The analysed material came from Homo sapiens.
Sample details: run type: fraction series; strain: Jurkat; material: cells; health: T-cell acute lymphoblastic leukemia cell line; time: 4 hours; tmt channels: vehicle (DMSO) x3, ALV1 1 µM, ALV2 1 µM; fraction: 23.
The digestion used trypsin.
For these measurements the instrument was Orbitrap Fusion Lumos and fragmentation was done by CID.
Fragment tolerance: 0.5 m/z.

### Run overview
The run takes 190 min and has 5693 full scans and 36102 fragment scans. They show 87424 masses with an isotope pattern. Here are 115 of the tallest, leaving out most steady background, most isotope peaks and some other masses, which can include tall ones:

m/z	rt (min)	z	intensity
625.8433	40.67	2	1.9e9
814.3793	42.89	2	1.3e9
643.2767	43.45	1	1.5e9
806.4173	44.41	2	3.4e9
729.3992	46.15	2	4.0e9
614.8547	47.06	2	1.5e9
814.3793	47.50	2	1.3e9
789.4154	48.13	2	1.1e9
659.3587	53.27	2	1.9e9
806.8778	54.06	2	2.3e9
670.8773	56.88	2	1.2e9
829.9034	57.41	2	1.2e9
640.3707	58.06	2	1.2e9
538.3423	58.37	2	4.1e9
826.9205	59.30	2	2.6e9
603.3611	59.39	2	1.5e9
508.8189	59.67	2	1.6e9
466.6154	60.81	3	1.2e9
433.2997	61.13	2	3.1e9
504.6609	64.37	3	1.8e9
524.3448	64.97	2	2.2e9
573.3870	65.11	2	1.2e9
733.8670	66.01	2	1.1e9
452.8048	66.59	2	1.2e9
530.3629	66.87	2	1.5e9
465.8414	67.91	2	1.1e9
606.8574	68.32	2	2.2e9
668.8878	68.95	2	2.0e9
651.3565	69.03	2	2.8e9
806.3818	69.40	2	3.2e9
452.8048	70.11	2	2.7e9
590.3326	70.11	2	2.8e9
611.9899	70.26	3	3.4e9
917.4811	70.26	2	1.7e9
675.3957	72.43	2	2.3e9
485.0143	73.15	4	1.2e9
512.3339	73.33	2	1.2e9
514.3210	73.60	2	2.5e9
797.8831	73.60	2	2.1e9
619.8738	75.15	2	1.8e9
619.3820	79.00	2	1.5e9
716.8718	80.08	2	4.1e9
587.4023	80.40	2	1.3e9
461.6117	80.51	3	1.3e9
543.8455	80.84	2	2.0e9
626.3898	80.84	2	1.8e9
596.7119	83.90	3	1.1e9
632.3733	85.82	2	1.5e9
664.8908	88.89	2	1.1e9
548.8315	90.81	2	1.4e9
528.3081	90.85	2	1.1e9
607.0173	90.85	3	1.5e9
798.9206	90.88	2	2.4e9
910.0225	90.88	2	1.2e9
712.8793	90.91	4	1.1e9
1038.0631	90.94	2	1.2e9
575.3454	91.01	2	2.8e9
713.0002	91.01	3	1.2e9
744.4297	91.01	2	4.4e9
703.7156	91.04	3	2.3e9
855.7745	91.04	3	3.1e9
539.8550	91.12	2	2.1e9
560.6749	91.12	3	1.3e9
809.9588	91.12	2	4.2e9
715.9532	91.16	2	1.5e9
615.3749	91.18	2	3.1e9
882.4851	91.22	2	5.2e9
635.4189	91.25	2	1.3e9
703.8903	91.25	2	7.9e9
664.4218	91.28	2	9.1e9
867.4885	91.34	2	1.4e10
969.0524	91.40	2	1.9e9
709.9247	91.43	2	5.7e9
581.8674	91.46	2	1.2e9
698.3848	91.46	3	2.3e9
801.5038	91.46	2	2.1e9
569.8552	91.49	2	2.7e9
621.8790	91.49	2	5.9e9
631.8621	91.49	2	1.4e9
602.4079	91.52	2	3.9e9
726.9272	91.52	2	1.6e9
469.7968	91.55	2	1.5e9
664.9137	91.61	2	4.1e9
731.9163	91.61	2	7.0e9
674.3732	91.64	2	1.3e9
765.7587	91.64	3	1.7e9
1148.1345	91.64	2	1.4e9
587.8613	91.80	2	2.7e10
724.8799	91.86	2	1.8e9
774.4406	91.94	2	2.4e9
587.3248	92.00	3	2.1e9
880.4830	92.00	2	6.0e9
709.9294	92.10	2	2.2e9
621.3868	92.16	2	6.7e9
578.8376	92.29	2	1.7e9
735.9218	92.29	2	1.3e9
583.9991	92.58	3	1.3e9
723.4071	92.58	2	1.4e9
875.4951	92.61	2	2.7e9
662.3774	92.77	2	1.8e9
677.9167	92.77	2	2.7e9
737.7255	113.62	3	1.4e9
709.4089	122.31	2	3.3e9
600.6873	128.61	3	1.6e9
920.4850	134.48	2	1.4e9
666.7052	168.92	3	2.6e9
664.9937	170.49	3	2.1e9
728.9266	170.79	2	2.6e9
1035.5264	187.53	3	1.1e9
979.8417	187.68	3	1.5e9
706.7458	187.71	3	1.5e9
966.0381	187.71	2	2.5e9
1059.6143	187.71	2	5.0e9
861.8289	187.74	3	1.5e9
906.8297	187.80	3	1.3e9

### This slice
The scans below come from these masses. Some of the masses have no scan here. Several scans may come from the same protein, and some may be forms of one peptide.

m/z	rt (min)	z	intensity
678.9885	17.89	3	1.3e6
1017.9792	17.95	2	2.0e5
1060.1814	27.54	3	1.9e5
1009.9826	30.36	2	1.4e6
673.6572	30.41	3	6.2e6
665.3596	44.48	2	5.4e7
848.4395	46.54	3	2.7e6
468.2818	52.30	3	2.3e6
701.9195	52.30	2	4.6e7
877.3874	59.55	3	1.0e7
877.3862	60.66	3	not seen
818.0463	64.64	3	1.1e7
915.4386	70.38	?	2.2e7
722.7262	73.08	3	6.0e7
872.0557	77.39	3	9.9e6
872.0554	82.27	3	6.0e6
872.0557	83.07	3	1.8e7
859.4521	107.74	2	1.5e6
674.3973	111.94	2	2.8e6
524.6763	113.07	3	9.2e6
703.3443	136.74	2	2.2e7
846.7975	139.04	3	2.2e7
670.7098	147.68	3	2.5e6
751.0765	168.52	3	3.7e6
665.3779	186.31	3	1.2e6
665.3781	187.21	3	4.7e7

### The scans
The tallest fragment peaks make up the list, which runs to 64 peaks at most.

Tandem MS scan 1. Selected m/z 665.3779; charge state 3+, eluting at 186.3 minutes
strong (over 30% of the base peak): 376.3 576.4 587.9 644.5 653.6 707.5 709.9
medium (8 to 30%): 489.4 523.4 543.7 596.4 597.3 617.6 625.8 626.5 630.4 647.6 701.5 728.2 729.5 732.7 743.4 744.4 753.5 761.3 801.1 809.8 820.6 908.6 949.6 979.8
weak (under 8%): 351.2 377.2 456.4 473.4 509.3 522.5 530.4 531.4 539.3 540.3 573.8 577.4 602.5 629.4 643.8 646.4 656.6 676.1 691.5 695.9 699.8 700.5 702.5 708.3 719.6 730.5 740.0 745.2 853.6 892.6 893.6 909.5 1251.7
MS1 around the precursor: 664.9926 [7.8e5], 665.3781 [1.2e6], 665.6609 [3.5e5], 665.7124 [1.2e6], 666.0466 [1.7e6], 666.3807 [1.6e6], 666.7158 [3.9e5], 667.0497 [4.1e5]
Marked peaks:
376.3,y1
489.4,y2
523.4,b7++
543.7,y7++
576.4,y3
577.4,y3 M+1
587.9,b8++
617.6,y8++
644.5,b9++
646.4,b4-H2O
707.5,y4
708.3,y4 M+1
709.9,b10++
743.4,b5-H2O
744.4,b11-H2O++
753.5,b11++
801.1,b12-H2O++ or y12-NH3++
809.8,y12++ or b12++
820.6,y5
908.6,b6
909.5,b6 M+1
949.6,y6
Sequences that fit:
#1 [TMT6plex]-FVSTPFHEIMSLK[TMT6plex] 99%

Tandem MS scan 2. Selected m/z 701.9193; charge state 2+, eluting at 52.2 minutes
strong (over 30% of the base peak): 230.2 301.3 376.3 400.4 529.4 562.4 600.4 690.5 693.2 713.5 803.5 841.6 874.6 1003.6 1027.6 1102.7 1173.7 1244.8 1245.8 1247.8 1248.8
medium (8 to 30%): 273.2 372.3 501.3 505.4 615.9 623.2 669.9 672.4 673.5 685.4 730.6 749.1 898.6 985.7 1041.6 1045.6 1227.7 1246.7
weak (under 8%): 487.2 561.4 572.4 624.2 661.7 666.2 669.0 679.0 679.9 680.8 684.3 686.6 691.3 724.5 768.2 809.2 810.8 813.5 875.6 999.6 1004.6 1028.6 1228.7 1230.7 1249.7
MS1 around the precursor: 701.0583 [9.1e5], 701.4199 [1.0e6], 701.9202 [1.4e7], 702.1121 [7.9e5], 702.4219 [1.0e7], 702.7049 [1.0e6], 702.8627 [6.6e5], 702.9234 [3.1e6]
Marked peaks:
273.2,a1
301.3,b1
372.3,a2
376.3,y1
400.4,b2
501.3,a3
505.4,y2
529.4,b3
562.4,y3
572.4,a4
600.4,b4
672.4,y4-H2O
673.5,y4-NH3
690.5,y4
691.3,y4 M+1
693.2,prec-H2O++
713.5,b5
803.5,y5
813.5,a6
841.6,b6
874.6,y6
875.6,y6 M+1
898.6,b7
985.7,y7-H2O
999.6,a8
1003.6,y7
1004.6,y7 M+1
1027.6,b8
1028.6,b8 M+1
1102.7,y8
Sequences that fit:
#1 [TMT6plex]-AVEALQGEK[TMT6plex] 99%

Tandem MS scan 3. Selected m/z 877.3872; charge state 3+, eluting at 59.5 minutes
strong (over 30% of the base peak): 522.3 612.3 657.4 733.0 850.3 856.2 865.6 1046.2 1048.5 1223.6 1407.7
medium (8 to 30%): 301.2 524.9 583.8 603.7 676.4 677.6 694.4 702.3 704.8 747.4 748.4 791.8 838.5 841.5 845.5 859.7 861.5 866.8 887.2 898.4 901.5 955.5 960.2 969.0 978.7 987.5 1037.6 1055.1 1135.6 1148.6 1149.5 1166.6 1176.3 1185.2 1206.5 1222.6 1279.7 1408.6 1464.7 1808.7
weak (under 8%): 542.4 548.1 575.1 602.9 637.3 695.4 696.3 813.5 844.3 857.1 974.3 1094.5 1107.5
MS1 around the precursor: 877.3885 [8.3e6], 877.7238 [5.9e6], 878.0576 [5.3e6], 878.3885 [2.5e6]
Marked peaks:
301.2,b1
522.3,y4
524.9,b8++
542.4,b4
583.8,y11++
612.3,y12++
637.3,y5
657.4,b5
676.4,y13++ or y6-H2O
694.4,y6
704.8,y14++ or b12++
733.0,b13++
748.4,y15++
791.8,y16++
838.5,b15++
841.5,y7
865.6,y17++
898.4,y8
901.5,b7
955.5,y9
960.2,b18-H2O++
969.0,b18++
987.5,y19++
1046.2,b20-H2O++
1048.5,b8
1055.1,b20++
1094.5,b21-H2O++
1107.5,a9
1135.6,b9
1148.6,y11-H2O
1166.6,y11
1176.3,b22-H2O++
1185.2,b22++
1206.5,y12-NH3
1222.6,b10
1223.6,y12
1279.7,b11
1407.7,b12
1464.7,b13
Sequences that fit:
#1 [TMT6plex]-APGSDPFM[Oxidation]SSGQGPNGGM[Oxidation]GDPYSR 99%

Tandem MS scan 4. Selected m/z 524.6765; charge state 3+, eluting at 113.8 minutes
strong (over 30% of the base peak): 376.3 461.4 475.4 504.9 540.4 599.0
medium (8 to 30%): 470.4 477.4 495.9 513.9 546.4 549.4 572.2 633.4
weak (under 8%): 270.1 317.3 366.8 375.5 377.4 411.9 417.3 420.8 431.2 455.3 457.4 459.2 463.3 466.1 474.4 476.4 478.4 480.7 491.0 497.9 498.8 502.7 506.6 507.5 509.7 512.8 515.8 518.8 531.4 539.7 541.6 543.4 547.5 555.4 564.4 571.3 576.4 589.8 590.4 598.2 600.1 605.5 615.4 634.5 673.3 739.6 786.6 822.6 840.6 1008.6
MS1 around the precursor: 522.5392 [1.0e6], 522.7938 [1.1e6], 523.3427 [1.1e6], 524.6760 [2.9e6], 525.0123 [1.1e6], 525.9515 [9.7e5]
Marked peaks:
366.8,y5++
376.3,y1
377.4,y1 M+1
411.9,b6-H2O++
417.3,y6++
420.8,b6++
461.4,b7-H2O++
470.4,b7++
475.4,y2
476.4,y2 M+1
504.9,b8-H2O++
513.9,b8++
540.4,b9-H2O++
543.4,b3
546.4,y3
547.5,y3 M+1
549.4,b9++
599.0,b10++
633.4,y4
634.5,y4 M+1
739.6,b5
822.6,b6-H2O
840.6,b6
Sequences that fit:
#1 [TMT6plex]-LVTPVTVSAVK[TMT6plex] 99%

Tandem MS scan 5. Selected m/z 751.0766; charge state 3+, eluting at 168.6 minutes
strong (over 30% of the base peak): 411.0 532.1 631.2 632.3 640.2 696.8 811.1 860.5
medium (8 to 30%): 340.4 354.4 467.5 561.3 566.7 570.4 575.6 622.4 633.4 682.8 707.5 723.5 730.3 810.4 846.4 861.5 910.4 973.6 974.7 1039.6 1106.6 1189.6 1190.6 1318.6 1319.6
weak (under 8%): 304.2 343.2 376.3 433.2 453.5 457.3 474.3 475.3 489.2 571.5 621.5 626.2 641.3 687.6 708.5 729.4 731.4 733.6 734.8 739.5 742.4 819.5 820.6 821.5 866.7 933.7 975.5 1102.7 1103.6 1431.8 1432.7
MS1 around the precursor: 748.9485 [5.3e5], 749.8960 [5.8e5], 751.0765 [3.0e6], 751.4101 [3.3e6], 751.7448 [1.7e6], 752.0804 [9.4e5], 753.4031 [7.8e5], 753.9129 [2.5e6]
Marked peaks:
304.2,y2
354.4,b4++
411.0,b5++
433.2,y3
457.3,b2
467.5,b6++
532.1,b7++
561.3,y4
566.7,b8-H2O++ or b8-NH3++
570.4,b3
571.5,b3 M+1
575.6,b8++
631.2,b9-H2O++
640.2,b9++
687.6,b10-H2O++
696.8,b10++
707.5,b4
708.5,b4 M+1
729.4,y6-H2O
730.3,y6-NH3
731.4,y6-NH3 M+1
810.4,b12++
846.4,b13++
860.5,y7
910.4,b14++
933.7,b6
973.6,y8
974.7,b15++
1102.7,y9
1189.6,y10
1318.6,y11
1319.6,y11 M+1
1431.8,y12
Sequences that fit:
#1 [TMT6plex]-VQLHLIESEILDAQEER 99%

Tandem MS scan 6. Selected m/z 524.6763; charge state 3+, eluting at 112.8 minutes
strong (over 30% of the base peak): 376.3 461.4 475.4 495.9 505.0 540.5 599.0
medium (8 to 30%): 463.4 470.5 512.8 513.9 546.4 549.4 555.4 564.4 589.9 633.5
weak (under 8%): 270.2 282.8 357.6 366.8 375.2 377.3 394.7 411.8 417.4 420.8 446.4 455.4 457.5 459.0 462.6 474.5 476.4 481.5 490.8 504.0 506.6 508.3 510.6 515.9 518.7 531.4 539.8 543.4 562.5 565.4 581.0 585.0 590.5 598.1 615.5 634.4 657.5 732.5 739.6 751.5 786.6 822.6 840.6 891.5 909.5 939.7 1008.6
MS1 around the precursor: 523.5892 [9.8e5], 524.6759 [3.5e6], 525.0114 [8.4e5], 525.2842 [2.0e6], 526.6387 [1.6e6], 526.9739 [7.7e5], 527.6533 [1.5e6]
The same precursor as scan 4. Shared peaks include scan 4's b7++, b9++, b10++, y1, y2, y3, y4 and y5++.
Marked peaks:
366.8,y5++
376.3,y1
377.3,y1 M+1
411.8,b6-H2O++
420.8,b6++
461.4,b7-H2O++
470.5,b7++
475.4,y2
476.4,y2 M+1
505.0,b8-H2O++
540.5,b9-H2O++
546.4,y3
549.4,b9++
589.9,b10-H2O++
599.0,b10++
633.5,y4
634.4,y4 M+1
732.5,y5
739.6,b5
822.6,b6-H2O
840.6,b6
939.7,b7
Sequences that fit:
#1 [TMT6plex]-LVTPVTVSAVK[TMT6plex] 99%

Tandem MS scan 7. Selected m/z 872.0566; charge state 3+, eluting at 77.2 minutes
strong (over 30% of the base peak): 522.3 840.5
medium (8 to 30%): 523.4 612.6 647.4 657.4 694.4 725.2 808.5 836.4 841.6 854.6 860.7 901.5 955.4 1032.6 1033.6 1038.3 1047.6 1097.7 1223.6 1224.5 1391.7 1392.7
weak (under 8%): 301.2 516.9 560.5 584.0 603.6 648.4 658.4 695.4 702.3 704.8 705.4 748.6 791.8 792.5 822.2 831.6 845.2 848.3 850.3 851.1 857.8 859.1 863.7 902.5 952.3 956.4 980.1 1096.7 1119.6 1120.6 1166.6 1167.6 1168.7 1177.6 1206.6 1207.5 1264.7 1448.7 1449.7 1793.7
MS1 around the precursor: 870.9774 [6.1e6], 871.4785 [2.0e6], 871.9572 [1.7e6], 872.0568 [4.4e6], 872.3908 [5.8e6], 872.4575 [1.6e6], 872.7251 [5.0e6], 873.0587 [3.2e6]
Compared with scan 3, the neutral mass is about 15.99 Da lighter. The peaks in common include that scan's y6, y9, y11, y11++, y12, y12++, y15++ and y16++. Moved by the same mass: scan 3's b8 to 1032.6, b9 to 1119.6, b10 to 1206.6, b12 to 1391.7, b13 to 1448.7.
Marked peaks:
301.2,b1
522.3,y4
523.4,y4 M+1
584.0,y11++
612.6,y12++
657.4,b5
658.4,b5 M+1
694.4,y6
695.4,y6 M+1
704.8,y14++
725.2,b13++
748.6,y15++
791.8,y16++
859.1,b16++
901.5,b7
902.5,b7 M+1
955.4,y9
956.4,y9 M+1
1032.6,b8
1119.6,b9
1120.6,b9 M+1
1166.6,y11
1206.6,b10
1223.6,y12
1391.7,b12
1448.7,b13
Sequences that fit:
#1 [TMT6plex]-APGSDPFMSSGQGPNGGM[Oxidation]GDPYSR 99%

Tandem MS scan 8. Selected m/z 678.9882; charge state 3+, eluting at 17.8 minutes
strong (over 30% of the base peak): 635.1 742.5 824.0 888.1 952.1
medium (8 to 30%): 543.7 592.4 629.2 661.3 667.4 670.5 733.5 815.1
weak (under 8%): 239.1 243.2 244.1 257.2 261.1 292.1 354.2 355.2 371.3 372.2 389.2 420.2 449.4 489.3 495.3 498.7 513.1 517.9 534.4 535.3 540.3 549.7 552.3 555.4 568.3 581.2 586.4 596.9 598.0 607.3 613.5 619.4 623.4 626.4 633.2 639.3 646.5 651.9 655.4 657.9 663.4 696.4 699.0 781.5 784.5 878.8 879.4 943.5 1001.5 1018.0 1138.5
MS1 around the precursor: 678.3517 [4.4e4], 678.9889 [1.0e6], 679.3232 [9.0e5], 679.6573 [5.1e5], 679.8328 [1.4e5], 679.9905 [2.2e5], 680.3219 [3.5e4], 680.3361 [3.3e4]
Marked peaks:
243.2,y2-H2O
261.1,y2
372.2,y3-NH3
389.2,y3
517.9,b8++
535.3,y4-NH3
552.3,y4
596.9,b10++
661.3,b11-H2O++
670.5,b11++
696.4,y6
699.0,b12++
733.5,b13-H2O++
742.5,b13++
784.5,b6
815.1,b14-H2O++
824.0,b14++
888.1,b15++
952.1,b16++
Sequences that fit:
#1 [TMT6plex]-QPSGGQIHTGM[Oxidation]GSYQQN 99%

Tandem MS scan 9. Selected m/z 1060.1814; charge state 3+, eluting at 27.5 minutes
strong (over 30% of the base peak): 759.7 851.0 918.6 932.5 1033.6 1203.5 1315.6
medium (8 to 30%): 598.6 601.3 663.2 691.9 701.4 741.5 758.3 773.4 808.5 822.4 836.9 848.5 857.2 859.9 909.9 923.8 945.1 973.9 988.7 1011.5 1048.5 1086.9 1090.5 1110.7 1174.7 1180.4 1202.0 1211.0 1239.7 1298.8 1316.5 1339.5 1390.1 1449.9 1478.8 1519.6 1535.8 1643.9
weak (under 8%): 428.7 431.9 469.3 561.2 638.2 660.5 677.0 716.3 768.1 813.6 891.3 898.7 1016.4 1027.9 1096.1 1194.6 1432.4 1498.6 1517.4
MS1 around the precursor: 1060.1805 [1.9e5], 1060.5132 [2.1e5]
Marked peaks:
701.4,b4
716.3,y6
741.5,b5-NH3
758.3,b5
773.4,y7
813.6,b14-H2O++
822.4,b14++
836.9,y15++
851.0,b15++
932.5,b16++
1016.4,y9-NH3
1033.6,y9
1194.6,b21-H2O++
1203.5,b21++
1211.0,y23++
1239.7,y24++
1315.6,y12
1316.5,y12 M+1
1339.5,b24++
1390.1,b25++
1449.9,b12
1478.8,y13 or a13
1535.8,y14
1643.9,b14
Sequences that fit:
#1 [TMT6plex]-SQQQGPPSGPQQGHGYPGQPYGSQTPQR 90%

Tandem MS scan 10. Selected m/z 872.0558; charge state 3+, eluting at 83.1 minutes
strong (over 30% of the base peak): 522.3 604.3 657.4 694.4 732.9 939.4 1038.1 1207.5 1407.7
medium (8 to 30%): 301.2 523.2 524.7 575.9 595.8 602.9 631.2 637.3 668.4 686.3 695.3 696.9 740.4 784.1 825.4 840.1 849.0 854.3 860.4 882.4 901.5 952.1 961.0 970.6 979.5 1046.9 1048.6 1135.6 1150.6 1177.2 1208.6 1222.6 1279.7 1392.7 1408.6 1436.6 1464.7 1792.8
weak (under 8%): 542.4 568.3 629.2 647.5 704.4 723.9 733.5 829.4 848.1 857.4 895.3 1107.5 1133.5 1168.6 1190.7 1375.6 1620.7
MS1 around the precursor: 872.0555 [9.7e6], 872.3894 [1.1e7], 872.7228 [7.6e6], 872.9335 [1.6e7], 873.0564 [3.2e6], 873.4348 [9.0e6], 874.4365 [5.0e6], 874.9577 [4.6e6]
The same precursor as scan 7, but 6 min later. A modification may sit on another residue here, which would move the fragments between the two sites. The peaks in common include scan 7's b1, b5, b7, y4 and y6.
Marked peaks:
301.2,b1
522.3,y4
523.2,y4 M+1
542.4,b4
568.3,b9++
575.9,y11++
595.8,y12-NH3++ or y12-H2O++
604.3,y12++
637.3,y5
657.4,b5
668.4,y13++
694.4,y6
695.3,y6 M+1
696.9,y14++
704.4,b12++
723.9,b13-H2O++
732.9,b13++
740.4,y15++
784.1,y16++
825.4,y7
829.4,b15-H2O++
857.4,y17++
882.4,y8
895.3,b17++
901.5,b7
939.4,y9
952.1,b18-H2O++
961.0,b18++
970.6,y19-H2O++
979.5,y19++
1038.1,b20-H2O++
1046.9,b20++
1048.6,b8
1133.5,y11-NH3
1135.6,b9
1150.6,y11
1177.2,b22++
1190.7,y12-NH3
1207.5,y12
1208.6,y12 M+1
1222.6,b10
1279.7,b11
1375.6,y14-NH3
1392.7,y14
1407.7,b12
1408.6,b12 M+1
1464.7,b13
Sequences that fit:
#1 [TMT6plex]-APGSDPFM[Oxidation]SSGQGPNGGMGDPYSR 99%

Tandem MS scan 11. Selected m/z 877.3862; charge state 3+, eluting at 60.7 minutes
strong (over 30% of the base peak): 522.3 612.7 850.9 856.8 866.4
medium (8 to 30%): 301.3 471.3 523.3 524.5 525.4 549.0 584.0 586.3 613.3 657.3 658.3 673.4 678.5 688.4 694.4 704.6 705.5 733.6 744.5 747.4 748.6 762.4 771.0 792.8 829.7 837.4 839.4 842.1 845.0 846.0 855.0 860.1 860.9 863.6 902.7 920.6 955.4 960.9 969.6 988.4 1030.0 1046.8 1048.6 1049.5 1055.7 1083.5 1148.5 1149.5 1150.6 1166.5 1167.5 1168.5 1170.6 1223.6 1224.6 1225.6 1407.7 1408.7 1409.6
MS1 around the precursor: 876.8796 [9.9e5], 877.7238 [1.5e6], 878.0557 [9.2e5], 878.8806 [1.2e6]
The same precursor as scan 3. The peaks in common include scan 3's y4, y6, y9, y11, y11++, y12, y12++ and y15++.
Marked peaks:
301.3,b1
522.3,y4
523.3,y4 M+1
584.0,y11++
612.7,y12++
657.3,b5
694.4,y6
704.6,b12++ or y14++
748.6,y15++
955.4,y9
1048.6,b8
1148.5,y11-H2O
1149.5,y11-NH3
1150.6,y11-NH3 M+1
1166.5,y11
1223.6,y12
1407.7,b12
1408.7,y14
1409.6,y14 M+1
Sequences that fit:
#1 [TMT6plex]-APGSDPFM[Oxidation]SSGQGPNGGM[Oxidation]GDPYSR 90%

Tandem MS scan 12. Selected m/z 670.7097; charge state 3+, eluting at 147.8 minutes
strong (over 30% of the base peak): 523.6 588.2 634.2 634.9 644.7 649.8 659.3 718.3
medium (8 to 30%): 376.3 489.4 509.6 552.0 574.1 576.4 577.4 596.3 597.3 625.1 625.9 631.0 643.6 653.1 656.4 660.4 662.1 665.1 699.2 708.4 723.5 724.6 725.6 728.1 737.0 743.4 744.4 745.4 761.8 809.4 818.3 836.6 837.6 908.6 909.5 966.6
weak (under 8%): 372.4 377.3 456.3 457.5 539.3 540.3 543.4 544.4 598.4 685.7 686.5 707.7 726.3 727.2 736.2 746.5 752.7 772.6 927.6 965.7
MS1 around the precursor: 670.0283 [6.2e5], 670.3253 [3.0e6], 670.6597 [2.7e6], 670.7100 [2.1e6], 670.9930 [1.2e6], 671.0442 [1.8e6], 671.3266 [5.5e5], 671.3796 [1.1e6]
Against scan 1, this peptide measures about 16.00 Da heavier. Shared peaks include that scan's b6, b7++, b8++, b9++, y1, y2 and y3. Shifted by that mass, divided by the ion's charge: that scan's b10++ to 718.3, b11++ to 761.8, y4 to 723.5, y5 to 836.6, y6 to 965.7.
Marked peaks:
376.3,y1
377.3,b1
489.4,y2
523.6,b7++
552.0,y7++
576.4,y3
577.4,y3 M+1
588.2,b8++
644.7,b9++
718.3,b10++
723.5,y4
743.4,b5-H2O
761.8,b11++
818.3,b12++
836.6,y5
908.6,b6
965.7,y6
Sequences that fit:
#1 [TMT6plex]-FVSTPFHEIM[Oxidation]SLK[TMT6plex] 99%

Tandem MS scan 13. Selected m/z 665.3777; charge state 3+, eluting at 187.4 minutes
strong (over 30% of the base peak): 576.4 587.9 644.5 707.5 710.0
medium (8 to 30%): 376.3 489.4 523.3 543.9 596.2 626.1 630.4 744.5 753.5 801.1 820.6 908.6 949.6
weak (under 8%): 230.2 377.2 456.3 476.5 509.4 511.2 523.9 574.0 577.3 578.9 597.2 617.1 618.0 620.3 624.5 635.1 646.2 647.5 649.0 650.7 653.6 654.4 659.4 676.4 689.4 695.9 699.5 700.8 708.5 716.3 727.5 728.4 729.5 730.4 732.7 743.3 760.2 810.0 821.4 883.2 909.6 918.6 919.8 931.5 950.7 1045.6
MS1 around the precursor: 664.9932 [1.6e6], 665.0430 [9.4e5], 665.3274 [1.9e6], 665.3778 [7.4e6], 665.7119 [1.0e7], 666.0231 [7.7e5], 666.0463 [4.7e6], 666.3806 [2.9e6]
The same precursor as scan 1. Recurring here: that scan's b11++, y1, y2, y3, y4, y5, y6 and y7++.
Marked peaks:
376.3,y1
489.4,y2
523.3,b7++
543.9,y7++
576.4,y3
577.3,y3 M+1
587.9,b8++
644.5,b9++
707.5,y4
708.5,y4 M+1
710.0,b10++
744.5,b11-H2O++ or b5-NH3
753.5,b11++
801.1,b12-H2O++ or y12-NH3++
820.6,y5
821.4,y5 M+1
908.6,b6
909.6,b6 M+1
949.6,y6
950.7,y6 M+1
1045.6,b7
Sequences that fit:
#1 [TMT6plex]-FVSTPFHEIMSLK[TMT6plex] 99%

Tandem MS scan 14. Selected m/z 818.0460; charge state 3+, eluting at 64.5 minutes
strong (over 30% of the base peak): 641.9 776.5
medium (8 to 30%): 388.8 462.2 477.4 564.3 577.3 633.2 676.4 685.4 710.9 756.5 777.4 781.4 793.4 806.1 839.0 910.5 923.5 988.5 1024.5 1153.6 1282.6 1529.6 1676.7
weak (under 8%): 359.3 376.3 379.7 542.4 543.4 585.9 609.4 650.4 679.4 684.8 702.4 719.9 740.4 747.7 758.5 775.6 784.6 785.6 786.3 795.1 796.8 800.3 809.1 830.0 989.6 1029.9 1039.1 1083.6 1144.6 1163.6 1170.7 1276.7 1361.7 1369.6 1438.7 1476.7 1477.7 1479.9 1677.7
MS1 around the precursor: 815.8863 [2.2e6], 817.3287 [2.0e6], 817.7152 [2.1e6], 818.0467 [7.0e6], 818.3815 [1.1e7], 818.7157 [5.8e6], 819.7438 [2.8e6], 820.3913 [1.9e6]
Marked peaks:
359.3,y1-NH3
376.3,y1
388.8,y5++
462.2,b2-H2O or y6++
477.4,y2
542.4,y7++
564.3,y3
585.9,y8++
609.4,b3
641.9,b9++
650.4,y9++
676.4,b10-H2O++
679.4,y4
685.4,b10++
756.5,b11-H2O++
758.5,y5-H2O
776.5,y5
777.4,y5 M+1
781.4,b5
830.0,b12-H2O++
839.0,b12++
910.5,b6
923.5,y6
988.5,b15++
1024.5,b7
1039.1,b16++
1083.6,y7
1153.6,b8
1170.7,y8
1282.6,b9
1369.6,b10
1529.6,b11
1676.7,b12
1677.7,b12 M+1
Sequences that fit:
#1 [TMT6plex]-SYETAENEESC[Carbamidomethyl]FPDSTK[TMT6plex] 99%

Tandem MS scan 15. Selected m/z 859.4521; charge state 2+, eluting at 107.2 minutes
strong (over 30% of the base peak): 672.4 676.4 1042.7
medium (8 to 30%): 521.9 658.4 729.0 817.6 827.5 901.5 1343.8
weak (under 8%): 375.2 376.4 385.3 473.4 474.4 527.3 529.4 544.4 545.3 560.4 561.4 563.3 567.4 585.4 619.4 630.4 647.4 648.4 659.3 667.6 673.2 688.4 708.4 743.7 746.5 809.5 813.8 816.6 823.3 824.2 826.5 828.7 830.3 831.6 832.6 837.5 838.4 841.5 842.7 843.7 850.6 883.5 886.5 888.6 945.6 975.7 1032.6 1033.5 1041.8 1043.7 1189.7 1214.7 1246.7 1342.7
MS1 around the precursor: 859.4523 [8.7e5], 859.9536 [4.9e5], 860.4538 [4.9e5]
Marked peaks:
375.2,b3
376.4,y1
473.4,y7++
521.9,y8++
529.4,b5
560.4,y3
561.4,y3 M+1
648.4,a6
658.4,b6-H2O
672.4,y11++
676.4,b6
729.0,y12++
817.6,y5
830.3,b8
850.6,prec-H2O++
883.5,b9-H2O
888.6,y6
901.5,b9
945.6,y7
1042.7,y8
1043.7,y8 M+1
1189.7,y9
1342.7,b13
1343.8,y11
Sequences that fit:
#1 TC[Carbamidomethyl]LPGFPGAPC[Carbamidomethyl]AIK[TMT6plex] 99%

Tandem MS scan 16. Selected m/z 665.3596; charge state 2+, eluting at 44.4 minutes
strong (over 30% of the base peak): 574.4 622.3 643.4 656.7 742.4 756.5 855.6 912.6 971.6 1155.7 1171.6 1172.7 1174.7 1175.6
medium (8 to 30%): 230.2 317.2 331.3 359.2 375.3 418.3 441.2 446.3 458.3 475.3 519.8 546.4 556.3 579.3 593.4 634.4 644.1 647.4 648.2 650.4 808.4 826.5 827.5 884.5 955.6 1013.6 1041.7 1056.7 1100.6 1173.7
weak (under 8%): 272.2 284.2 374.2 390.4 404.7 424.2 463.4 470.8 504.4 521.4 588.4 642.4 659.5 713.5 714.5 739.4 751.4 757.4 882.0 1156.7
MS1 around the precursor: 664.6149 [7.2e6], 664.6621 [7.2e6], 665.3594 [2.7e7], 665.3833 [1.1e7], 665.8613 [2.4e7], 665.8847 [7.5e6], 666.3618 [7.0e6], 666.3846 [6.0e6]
Marked peaks:
272.2,y2-NH3
331.3,a1
359.2,b1
418.3,a2
446.3,b2
458.3,y3-NH3
475.3,y3
546.4,a3
556.3,b3-H2O
574.4,b3
588.4,y4
642.4,y5-NH3
656.7,prec-H2O++
659.5,y5
739.4,y6-NH3
742.4,b5
756.5,y6
757.4,y6 M+1
827.5,a6
855.6,b6
884.5,y7
971.6,y8
1013.6,a7
1041.7,b7
1155.7,b8
1156.7,b8 M+1
Sequences that fit:
#1 [TMT6plex]-ESQPAIWNR 99%

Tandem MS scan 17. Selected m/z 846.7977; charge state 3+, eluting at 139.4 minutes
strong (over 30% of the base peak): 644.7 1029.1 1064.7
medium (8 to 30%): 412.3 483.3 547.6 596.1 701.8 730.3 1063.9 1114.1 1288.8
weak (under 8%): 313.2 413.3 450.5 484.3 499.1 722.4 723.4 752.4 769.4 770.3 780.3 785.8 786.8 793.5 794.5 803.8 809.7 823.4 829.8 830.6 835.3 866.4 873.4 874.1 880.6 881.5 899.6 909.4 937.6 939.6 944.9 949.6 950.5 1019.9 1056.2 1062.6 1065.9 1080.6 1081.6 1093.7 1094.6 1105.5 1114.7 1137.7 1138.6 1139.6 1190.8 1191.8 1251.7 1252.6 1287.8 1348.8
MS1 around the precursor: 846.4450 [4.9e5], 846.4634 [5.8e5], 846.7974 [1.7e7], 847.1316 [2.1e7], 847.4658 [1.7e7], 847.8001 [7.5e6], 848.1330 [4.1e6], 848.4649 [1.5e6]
Marked peaks:
313.2,b3
412.3,b4
413.3,b4 M+1
483.3,b5
484.3,b5 M+1
547.6,y8++
596.1,y9++
644.7,y10++
701.8,y11++
722.4,b8
723.4,b8 M+1
730.3,y12++
786.8,y13++
793.5,b9
794.5,b9 M+1
880.6,b10
1062.6,b12-H2O
1063.9,y20++
1080.6,b12
1081.6,b12 M+1
1114.1,y21++
1137.7,b13
1190.8,y9
1191.8,y9 M+1
1251.7,b14
1287.8,y10
Sequences that fit:
#1 [Acetyl]-AAQVAPAAASSLGNPPPPPPSELK[TMT6plex] 99%

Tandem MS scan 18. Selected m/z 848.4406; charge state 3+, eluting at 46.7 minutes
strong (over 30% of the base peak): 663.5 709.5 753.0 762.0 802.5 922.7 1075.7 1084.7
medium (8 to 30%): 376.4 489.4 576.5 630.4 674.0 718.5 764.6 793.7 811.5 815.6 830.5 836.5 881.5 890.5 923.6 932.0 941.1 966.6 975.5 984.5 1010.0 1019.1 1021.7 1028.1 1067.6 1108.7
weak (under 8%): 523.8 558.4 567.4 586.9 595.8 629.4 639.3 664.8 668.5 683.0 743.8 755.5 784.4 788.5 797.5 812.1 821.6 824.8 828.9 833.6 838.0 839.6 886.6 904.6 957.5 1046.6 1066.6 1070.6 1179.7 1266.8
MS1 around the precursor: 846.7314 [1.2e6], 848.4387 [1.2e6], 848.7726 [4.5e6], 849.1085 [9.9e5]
Marked peaks:
376.4,y1
489.4,y2
523.8,b8++
567.4,b9++
576.5,y3
595.8,b10++
630.4,b11-H2O++
639.3,b11++
663.5,y4
668.5,b4
674.0,b12-H2O++
683.0,b12++
709.5,b13-H2O++
718.5,b13++
753.0,b14-H2O++
755.5,b5
762.0,b14++
764.6,y5
802.5,b15-H2O++
811.5,b15++
833.6,y6-H2O
838.0,b16-H2O++
881.5,b7-H2O or b17-H2O++
890.5,b17++
904.6,y7-H2O
922.7,y7
923.6,y7 M+1
932.0,b18-H2O++
941.1,b18++
975.5,b19-H2O++
984.5,b19++
1019.1,b20-H2O++
1021.7,y8
1028.1,b20++
1046.6,b8
1075.7,b21-H2O++
1084.7,b21++
1108.7,y9
1179.7,y10
1266.8,y11
Sequences that fit:
#1 [TMT6plex]-EATHSSGFSGSSASVASTSSIK[TMT6plex] 99%

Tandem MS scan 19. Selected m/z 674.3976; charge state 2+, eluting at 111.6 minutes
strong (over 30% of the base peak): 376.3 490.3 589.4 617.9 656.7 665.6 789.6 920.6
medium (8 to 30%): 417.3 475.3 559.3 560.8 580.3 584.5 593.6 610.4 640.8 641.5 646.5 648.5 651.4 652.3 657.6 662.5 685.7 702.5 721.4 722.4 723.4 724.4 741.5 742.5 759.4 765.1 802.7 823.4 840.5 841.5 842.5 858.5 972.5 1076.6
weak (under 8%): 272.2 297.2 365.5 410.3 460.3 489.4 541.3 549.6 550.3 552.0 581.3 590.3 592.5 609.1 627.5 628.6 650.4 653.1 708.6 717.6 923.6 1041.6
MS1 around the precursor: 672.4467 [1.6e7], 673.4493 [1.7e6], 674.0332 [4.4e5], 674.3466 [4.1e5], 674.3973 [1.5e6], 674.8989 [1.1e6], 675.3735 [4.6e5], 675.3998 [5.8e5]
Marked peaks:
297.2,b3-H2O
376.3,y1
410.3,b4-H2O
490.3,y2
541.3,b5-H2O
559.3,b5
589.4,y3
590.3,y3 M+1
617.9,y9++
646.5,b6
665.6,prec-H2O++
702.5,y4
741.5,b7-H2O
742.5,b7-NH3
759.4,b7
789.6,y5
840.5,b8-H2O
841.5,b8-NH3
842.5,b8-NH3 M+1
858.5,b8
920.6,y6
972.5,b9
Sequences that fit:
#1 LNSLMSLVNK[TMT6plex] 99%

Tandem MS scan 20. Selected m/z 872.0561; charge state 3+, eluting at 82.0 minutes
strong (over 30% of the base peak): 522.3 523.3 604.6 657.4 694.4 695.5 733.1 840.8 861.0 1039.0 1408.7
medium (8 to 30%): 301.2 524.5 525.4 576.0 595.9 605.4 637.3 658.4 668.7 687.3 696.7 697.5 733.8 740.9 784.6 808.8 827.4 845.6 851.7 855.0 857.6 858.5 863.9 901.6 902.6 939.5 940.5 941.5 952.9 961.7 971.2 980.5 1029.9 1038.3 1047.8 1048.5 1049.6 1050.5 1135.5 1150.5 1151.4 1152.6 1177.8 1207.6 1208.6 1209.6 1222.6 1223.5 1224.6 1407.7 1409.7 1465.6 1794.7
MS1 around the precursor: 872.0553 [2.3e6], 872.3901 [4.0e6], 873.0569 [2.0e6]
Same precursor as scan 10. Recurring here: that scan's y9, y11, y11++, y12, y12++, y13++, y14++ and y17++.
Marked peaks:
301.2,b1
522.3,y4
523.3,y4 M+1
576.0,y11++
604.6,y12++
637.3,y5
657.4,b5
668.7,y13++
694.4,y6
695.5,b12-H2O++
696.7,y14++
733.1,b13++
857.6,y17++
901.6,b7
902.6,b7 M+1
939.5,y9
980.5,b19-H2O++
1048.5,b8
1135.5,b9
1150.5,y11
1207.6,y12
1222.6,b10
1407.7,b12
Sequences that fit:
#1 [TMT6plex]-APGSDPFM[Oxidation]SSGQGPNGGMGDPYSR 99%

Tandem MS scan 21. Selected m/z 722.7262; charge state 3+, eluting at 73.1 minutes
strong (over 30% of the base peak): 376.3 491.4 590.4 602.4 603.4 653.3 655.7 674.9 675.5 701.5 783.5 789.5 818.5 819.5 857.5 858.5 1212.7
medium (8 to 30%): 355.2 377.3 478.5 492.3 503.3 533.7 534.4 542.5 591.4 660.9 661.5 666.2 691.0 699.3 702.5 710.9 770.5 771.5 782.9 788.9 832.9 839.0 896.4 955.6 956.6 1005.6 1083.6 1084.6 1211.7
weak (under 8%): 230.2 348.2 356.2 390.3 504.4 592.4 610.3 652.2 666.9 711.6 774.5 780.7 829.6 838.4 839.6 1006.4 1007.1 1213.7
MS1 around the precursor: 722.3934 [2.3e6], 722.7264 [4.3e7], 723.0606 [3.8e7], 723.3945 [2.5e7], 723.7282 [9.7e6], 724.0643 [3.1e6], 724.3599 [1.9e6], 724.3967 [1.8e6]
Marked peaks:
376.3,y1
377.3,y1 M+1
390.3,b1
478.5,y6++
491.4,y2
492.3,y2 M+1
503.3,b2
504.4,b2 M+1
542.5,y7++ or b8++
590.4,y3
591.4,y3 M+1
602.4,b3
603.4,b3 M+1
655.7,y9++
674.9,b10++
699.3,b4 or y10++
701.5,y4-H2O
770.5,b5
782.9,y12++
788.9,b12++
818.5,y5
819.5,y5 M+1
832.9,y13++
838.4,b13++
839.6,b6-H2O
857.5,b6
896.4,b14++
955.6,y6
1083.6,y7 or b8
1211.7,b9
1212.7,y8
1213.7,y8 M+1
Sequences that fit:
#1 [TMT6plex]-C[Carbamidomethyl]LVPASPEQHVEVDK[TMT6plex] 99%

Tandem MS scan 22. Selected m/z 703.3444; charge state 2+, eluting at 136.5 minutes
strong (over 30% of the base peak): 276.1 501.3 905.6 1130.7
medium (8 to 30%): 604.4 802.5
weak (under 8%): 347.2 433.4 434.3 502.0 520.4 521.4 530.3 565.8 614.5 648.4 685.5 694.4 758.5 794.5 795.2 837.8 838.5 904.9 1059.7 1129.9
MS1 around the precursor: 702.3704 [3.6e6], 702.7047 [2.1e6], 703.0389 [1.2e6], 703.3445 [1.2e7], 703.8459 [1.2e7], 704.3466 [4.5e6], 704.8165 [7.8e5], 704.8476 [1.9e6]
Marked peaks:
276.1,y2
347.2,y3
501.3,y5
604.4,b3
694.4,prec-H2O++
758.5,b5
802.5,y8
905.6,b6
1059.7,b8
1130.7,b9
Sequences that fit:
#1 [TMT6plex]-TC[Carbamidomethyl]LPGFPGAPC[Carbamidomethyl] 99%

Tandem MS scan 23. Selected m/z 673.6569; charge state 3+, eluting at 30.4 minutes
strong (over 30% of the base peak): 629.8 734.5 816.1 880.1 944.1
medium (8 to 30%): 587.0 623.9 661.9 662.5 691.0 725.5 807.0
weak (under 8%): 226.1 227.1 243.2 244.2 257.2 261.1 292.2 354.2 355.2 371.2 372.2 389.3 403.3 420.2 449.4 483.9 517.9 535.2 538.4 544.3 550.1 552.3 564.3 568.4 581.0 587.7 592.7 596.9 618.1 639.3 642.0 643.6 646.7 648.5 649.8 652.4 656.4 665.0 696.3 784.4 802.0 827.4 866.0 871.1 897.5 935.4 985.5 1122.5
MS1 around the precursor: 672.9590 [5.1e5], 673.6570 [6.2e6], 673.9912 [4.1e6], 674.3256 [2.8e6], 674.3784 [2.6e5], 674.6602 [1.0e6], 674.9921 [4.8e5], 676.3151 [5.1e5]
Compared with scan 8, the neutral mass is about 15.99 Da lighter. Shared peaks include that scan's b6, b8++, b10++, y2, y3, y4 and y6. Shifted by that mass, divided by the ion's charge: that scan's b11++ to 662.5, b12++ to 691.0, b13++ to 734.5, b14++ to 816.1, b15++ to 880.1.
Marked peaks:
243.2,y2-H2O
261.1,y2
371.2,y3-H2O
372.2,y3-NH3
389.3,y3
517.9,b8++
535.2,y4-NH3
552.3,y4
596.9,b10++
639.3,y5
656.4,b5
662.5,b11++
691.0,b12++
696.3,y6
725.5,b13-H2O++
734.5,b13++
784.4,b6
807.0,b14-H2O++
816.1,b14++
871.1,b15-H2O++
880.1,b15++
944.1,b16++
Sequences that fit:
#1 [TMT6plex]-QPSGGQIHTGMGSYQQN 99%

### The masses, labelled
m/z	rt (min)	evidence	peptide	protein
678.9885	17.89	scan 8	[TMT6plex]-QPSGGQIHTGM[Oxidation]GSYQQN	ARID1A
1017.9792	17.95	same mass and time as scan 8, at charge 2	[TMT6plex]-QPSGGQIHTGM[Oxidation]GSYQQN	ARID1A
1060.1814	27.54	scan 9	[TMT6plex]-SQQQGPPSGPQQGHGYPGQPYGSQTPQR	ARID1A
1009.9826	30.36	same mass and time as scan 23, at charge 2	[TMT6plex]-QPSGGQIHTGMGSYQQN	ARID1A
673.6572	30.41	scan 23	[TMT6plex]-QPSGGQIHTGMGSYQQN	ARID1A
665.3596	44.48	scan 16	[TMT6plex]-ESQPAIWNR	MDC1
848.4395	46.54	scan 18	[TMT6plex]-EATHSSGFSGSSASVASTSSIK[TMT6plex]	BUB1B
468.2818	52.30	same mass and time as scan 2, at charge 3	[TMT6plex]-AVEALQGEK[TMT6plex]	BUB1B
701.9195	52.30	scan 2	[TMT6plex]-AVEALQGEK[TMT6plex]	BUB1B
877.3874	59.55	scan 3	[TMT6plex]-APGSDPFM[Oxidation]SSGQGPNGGM[Oxidation]GDPYSR	ARID1A
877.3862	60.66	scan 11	[TMT6plex]-APGSDPFM[Oxidation]SSGQGPNGGM[Oxidation]GDPYSR	ARID1A
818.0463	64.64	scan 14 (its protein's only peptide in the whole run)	[TMT6plex]-SYETAENEESC[Carbamidomethyl]FPDSTK[TMT6plex]	GEN1 (rests on one peptide)
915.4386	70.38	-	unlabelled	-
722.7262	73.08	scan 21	[TMT6plex]-C[Carbamidomethyl]LVPASPEQHVEVDK[TMT6plex]	ARHGAP4
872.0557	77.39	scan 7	[TMT6plex]-APGSDPFMSSGQGPNGGM[Oxidation]GDPYSR	ARID1A
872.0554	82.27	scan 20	[TMT6plex]-APGSDPFM[Oxidation]SSGQGPNGGMGDPYSR	ARID1A
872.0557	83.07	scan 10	[TMT6plex]-APGSDPFM[Oxidation]SSGQGPNGGMGDPYSR	ARID1A
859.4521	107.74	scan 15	TC[Carbamidomethyl]LPGFPGAPC[Carbamidomethyl]AIK[TMT6plex]	HCFC1
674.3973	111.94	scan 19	LNSLMSLVNK[TMT6plex]	PSMD12
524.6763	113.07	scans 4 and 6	[TMT6plex]-LVTPVTVSAVK[TMT6plex]	HCFC1
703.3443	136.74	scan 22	[TMT6plex]-TC[Carbamidomethyl]LPGFPGAPC[Carbamidomethyl]	HCFC1
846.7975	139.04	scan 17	[Acetyl]-AAQVAPAAASSLGNPPPPPPSELK[TMT6plex]	ARID1A
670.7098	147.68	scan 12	[TMT6plex]-FVSTPFHEIM[Oxidation]SLK[TMT6plex]	BUB1B
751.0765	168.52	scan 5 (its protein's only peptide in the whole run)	[TMT6plex]-VQLHLIESEILDAQEER	WDR19 (rests on one peptide)
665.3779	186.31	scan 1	[TMT6plex]-FVSTPFHEIMSLK[TMT6plex]	BUB1B
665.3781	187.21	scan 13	[TMT6plex]-FVSTPFHEIMSLK[TMT6plex]	BUB1B

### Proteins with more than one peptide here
- Scans 1, 2, 12, 13 and 18: 3 peptides of Mitotic checkpoint serine/threonine-protein kinase BUB1 beta (BUB1B, O60566). These scans cover residues 105-113, 617-629 and 678-699 of its 1050 residues.
- Scans 3, 7, 8, 9, 10, 11, 17, 20 and 23: 4 peptides of AT-rich interactive domain-containing protein 1A (ARID1A, O14497). These scans cover residues 2-25, 402-429, 775-791 and 1239-1262 of its 2285 residues.
- Scans 4, 6, 15 and 22: 3 peptides of Host cell factor 1 (HCFC1, P51610). These scans cover residues 856-866 and 1885-1898 of its 2035 residues.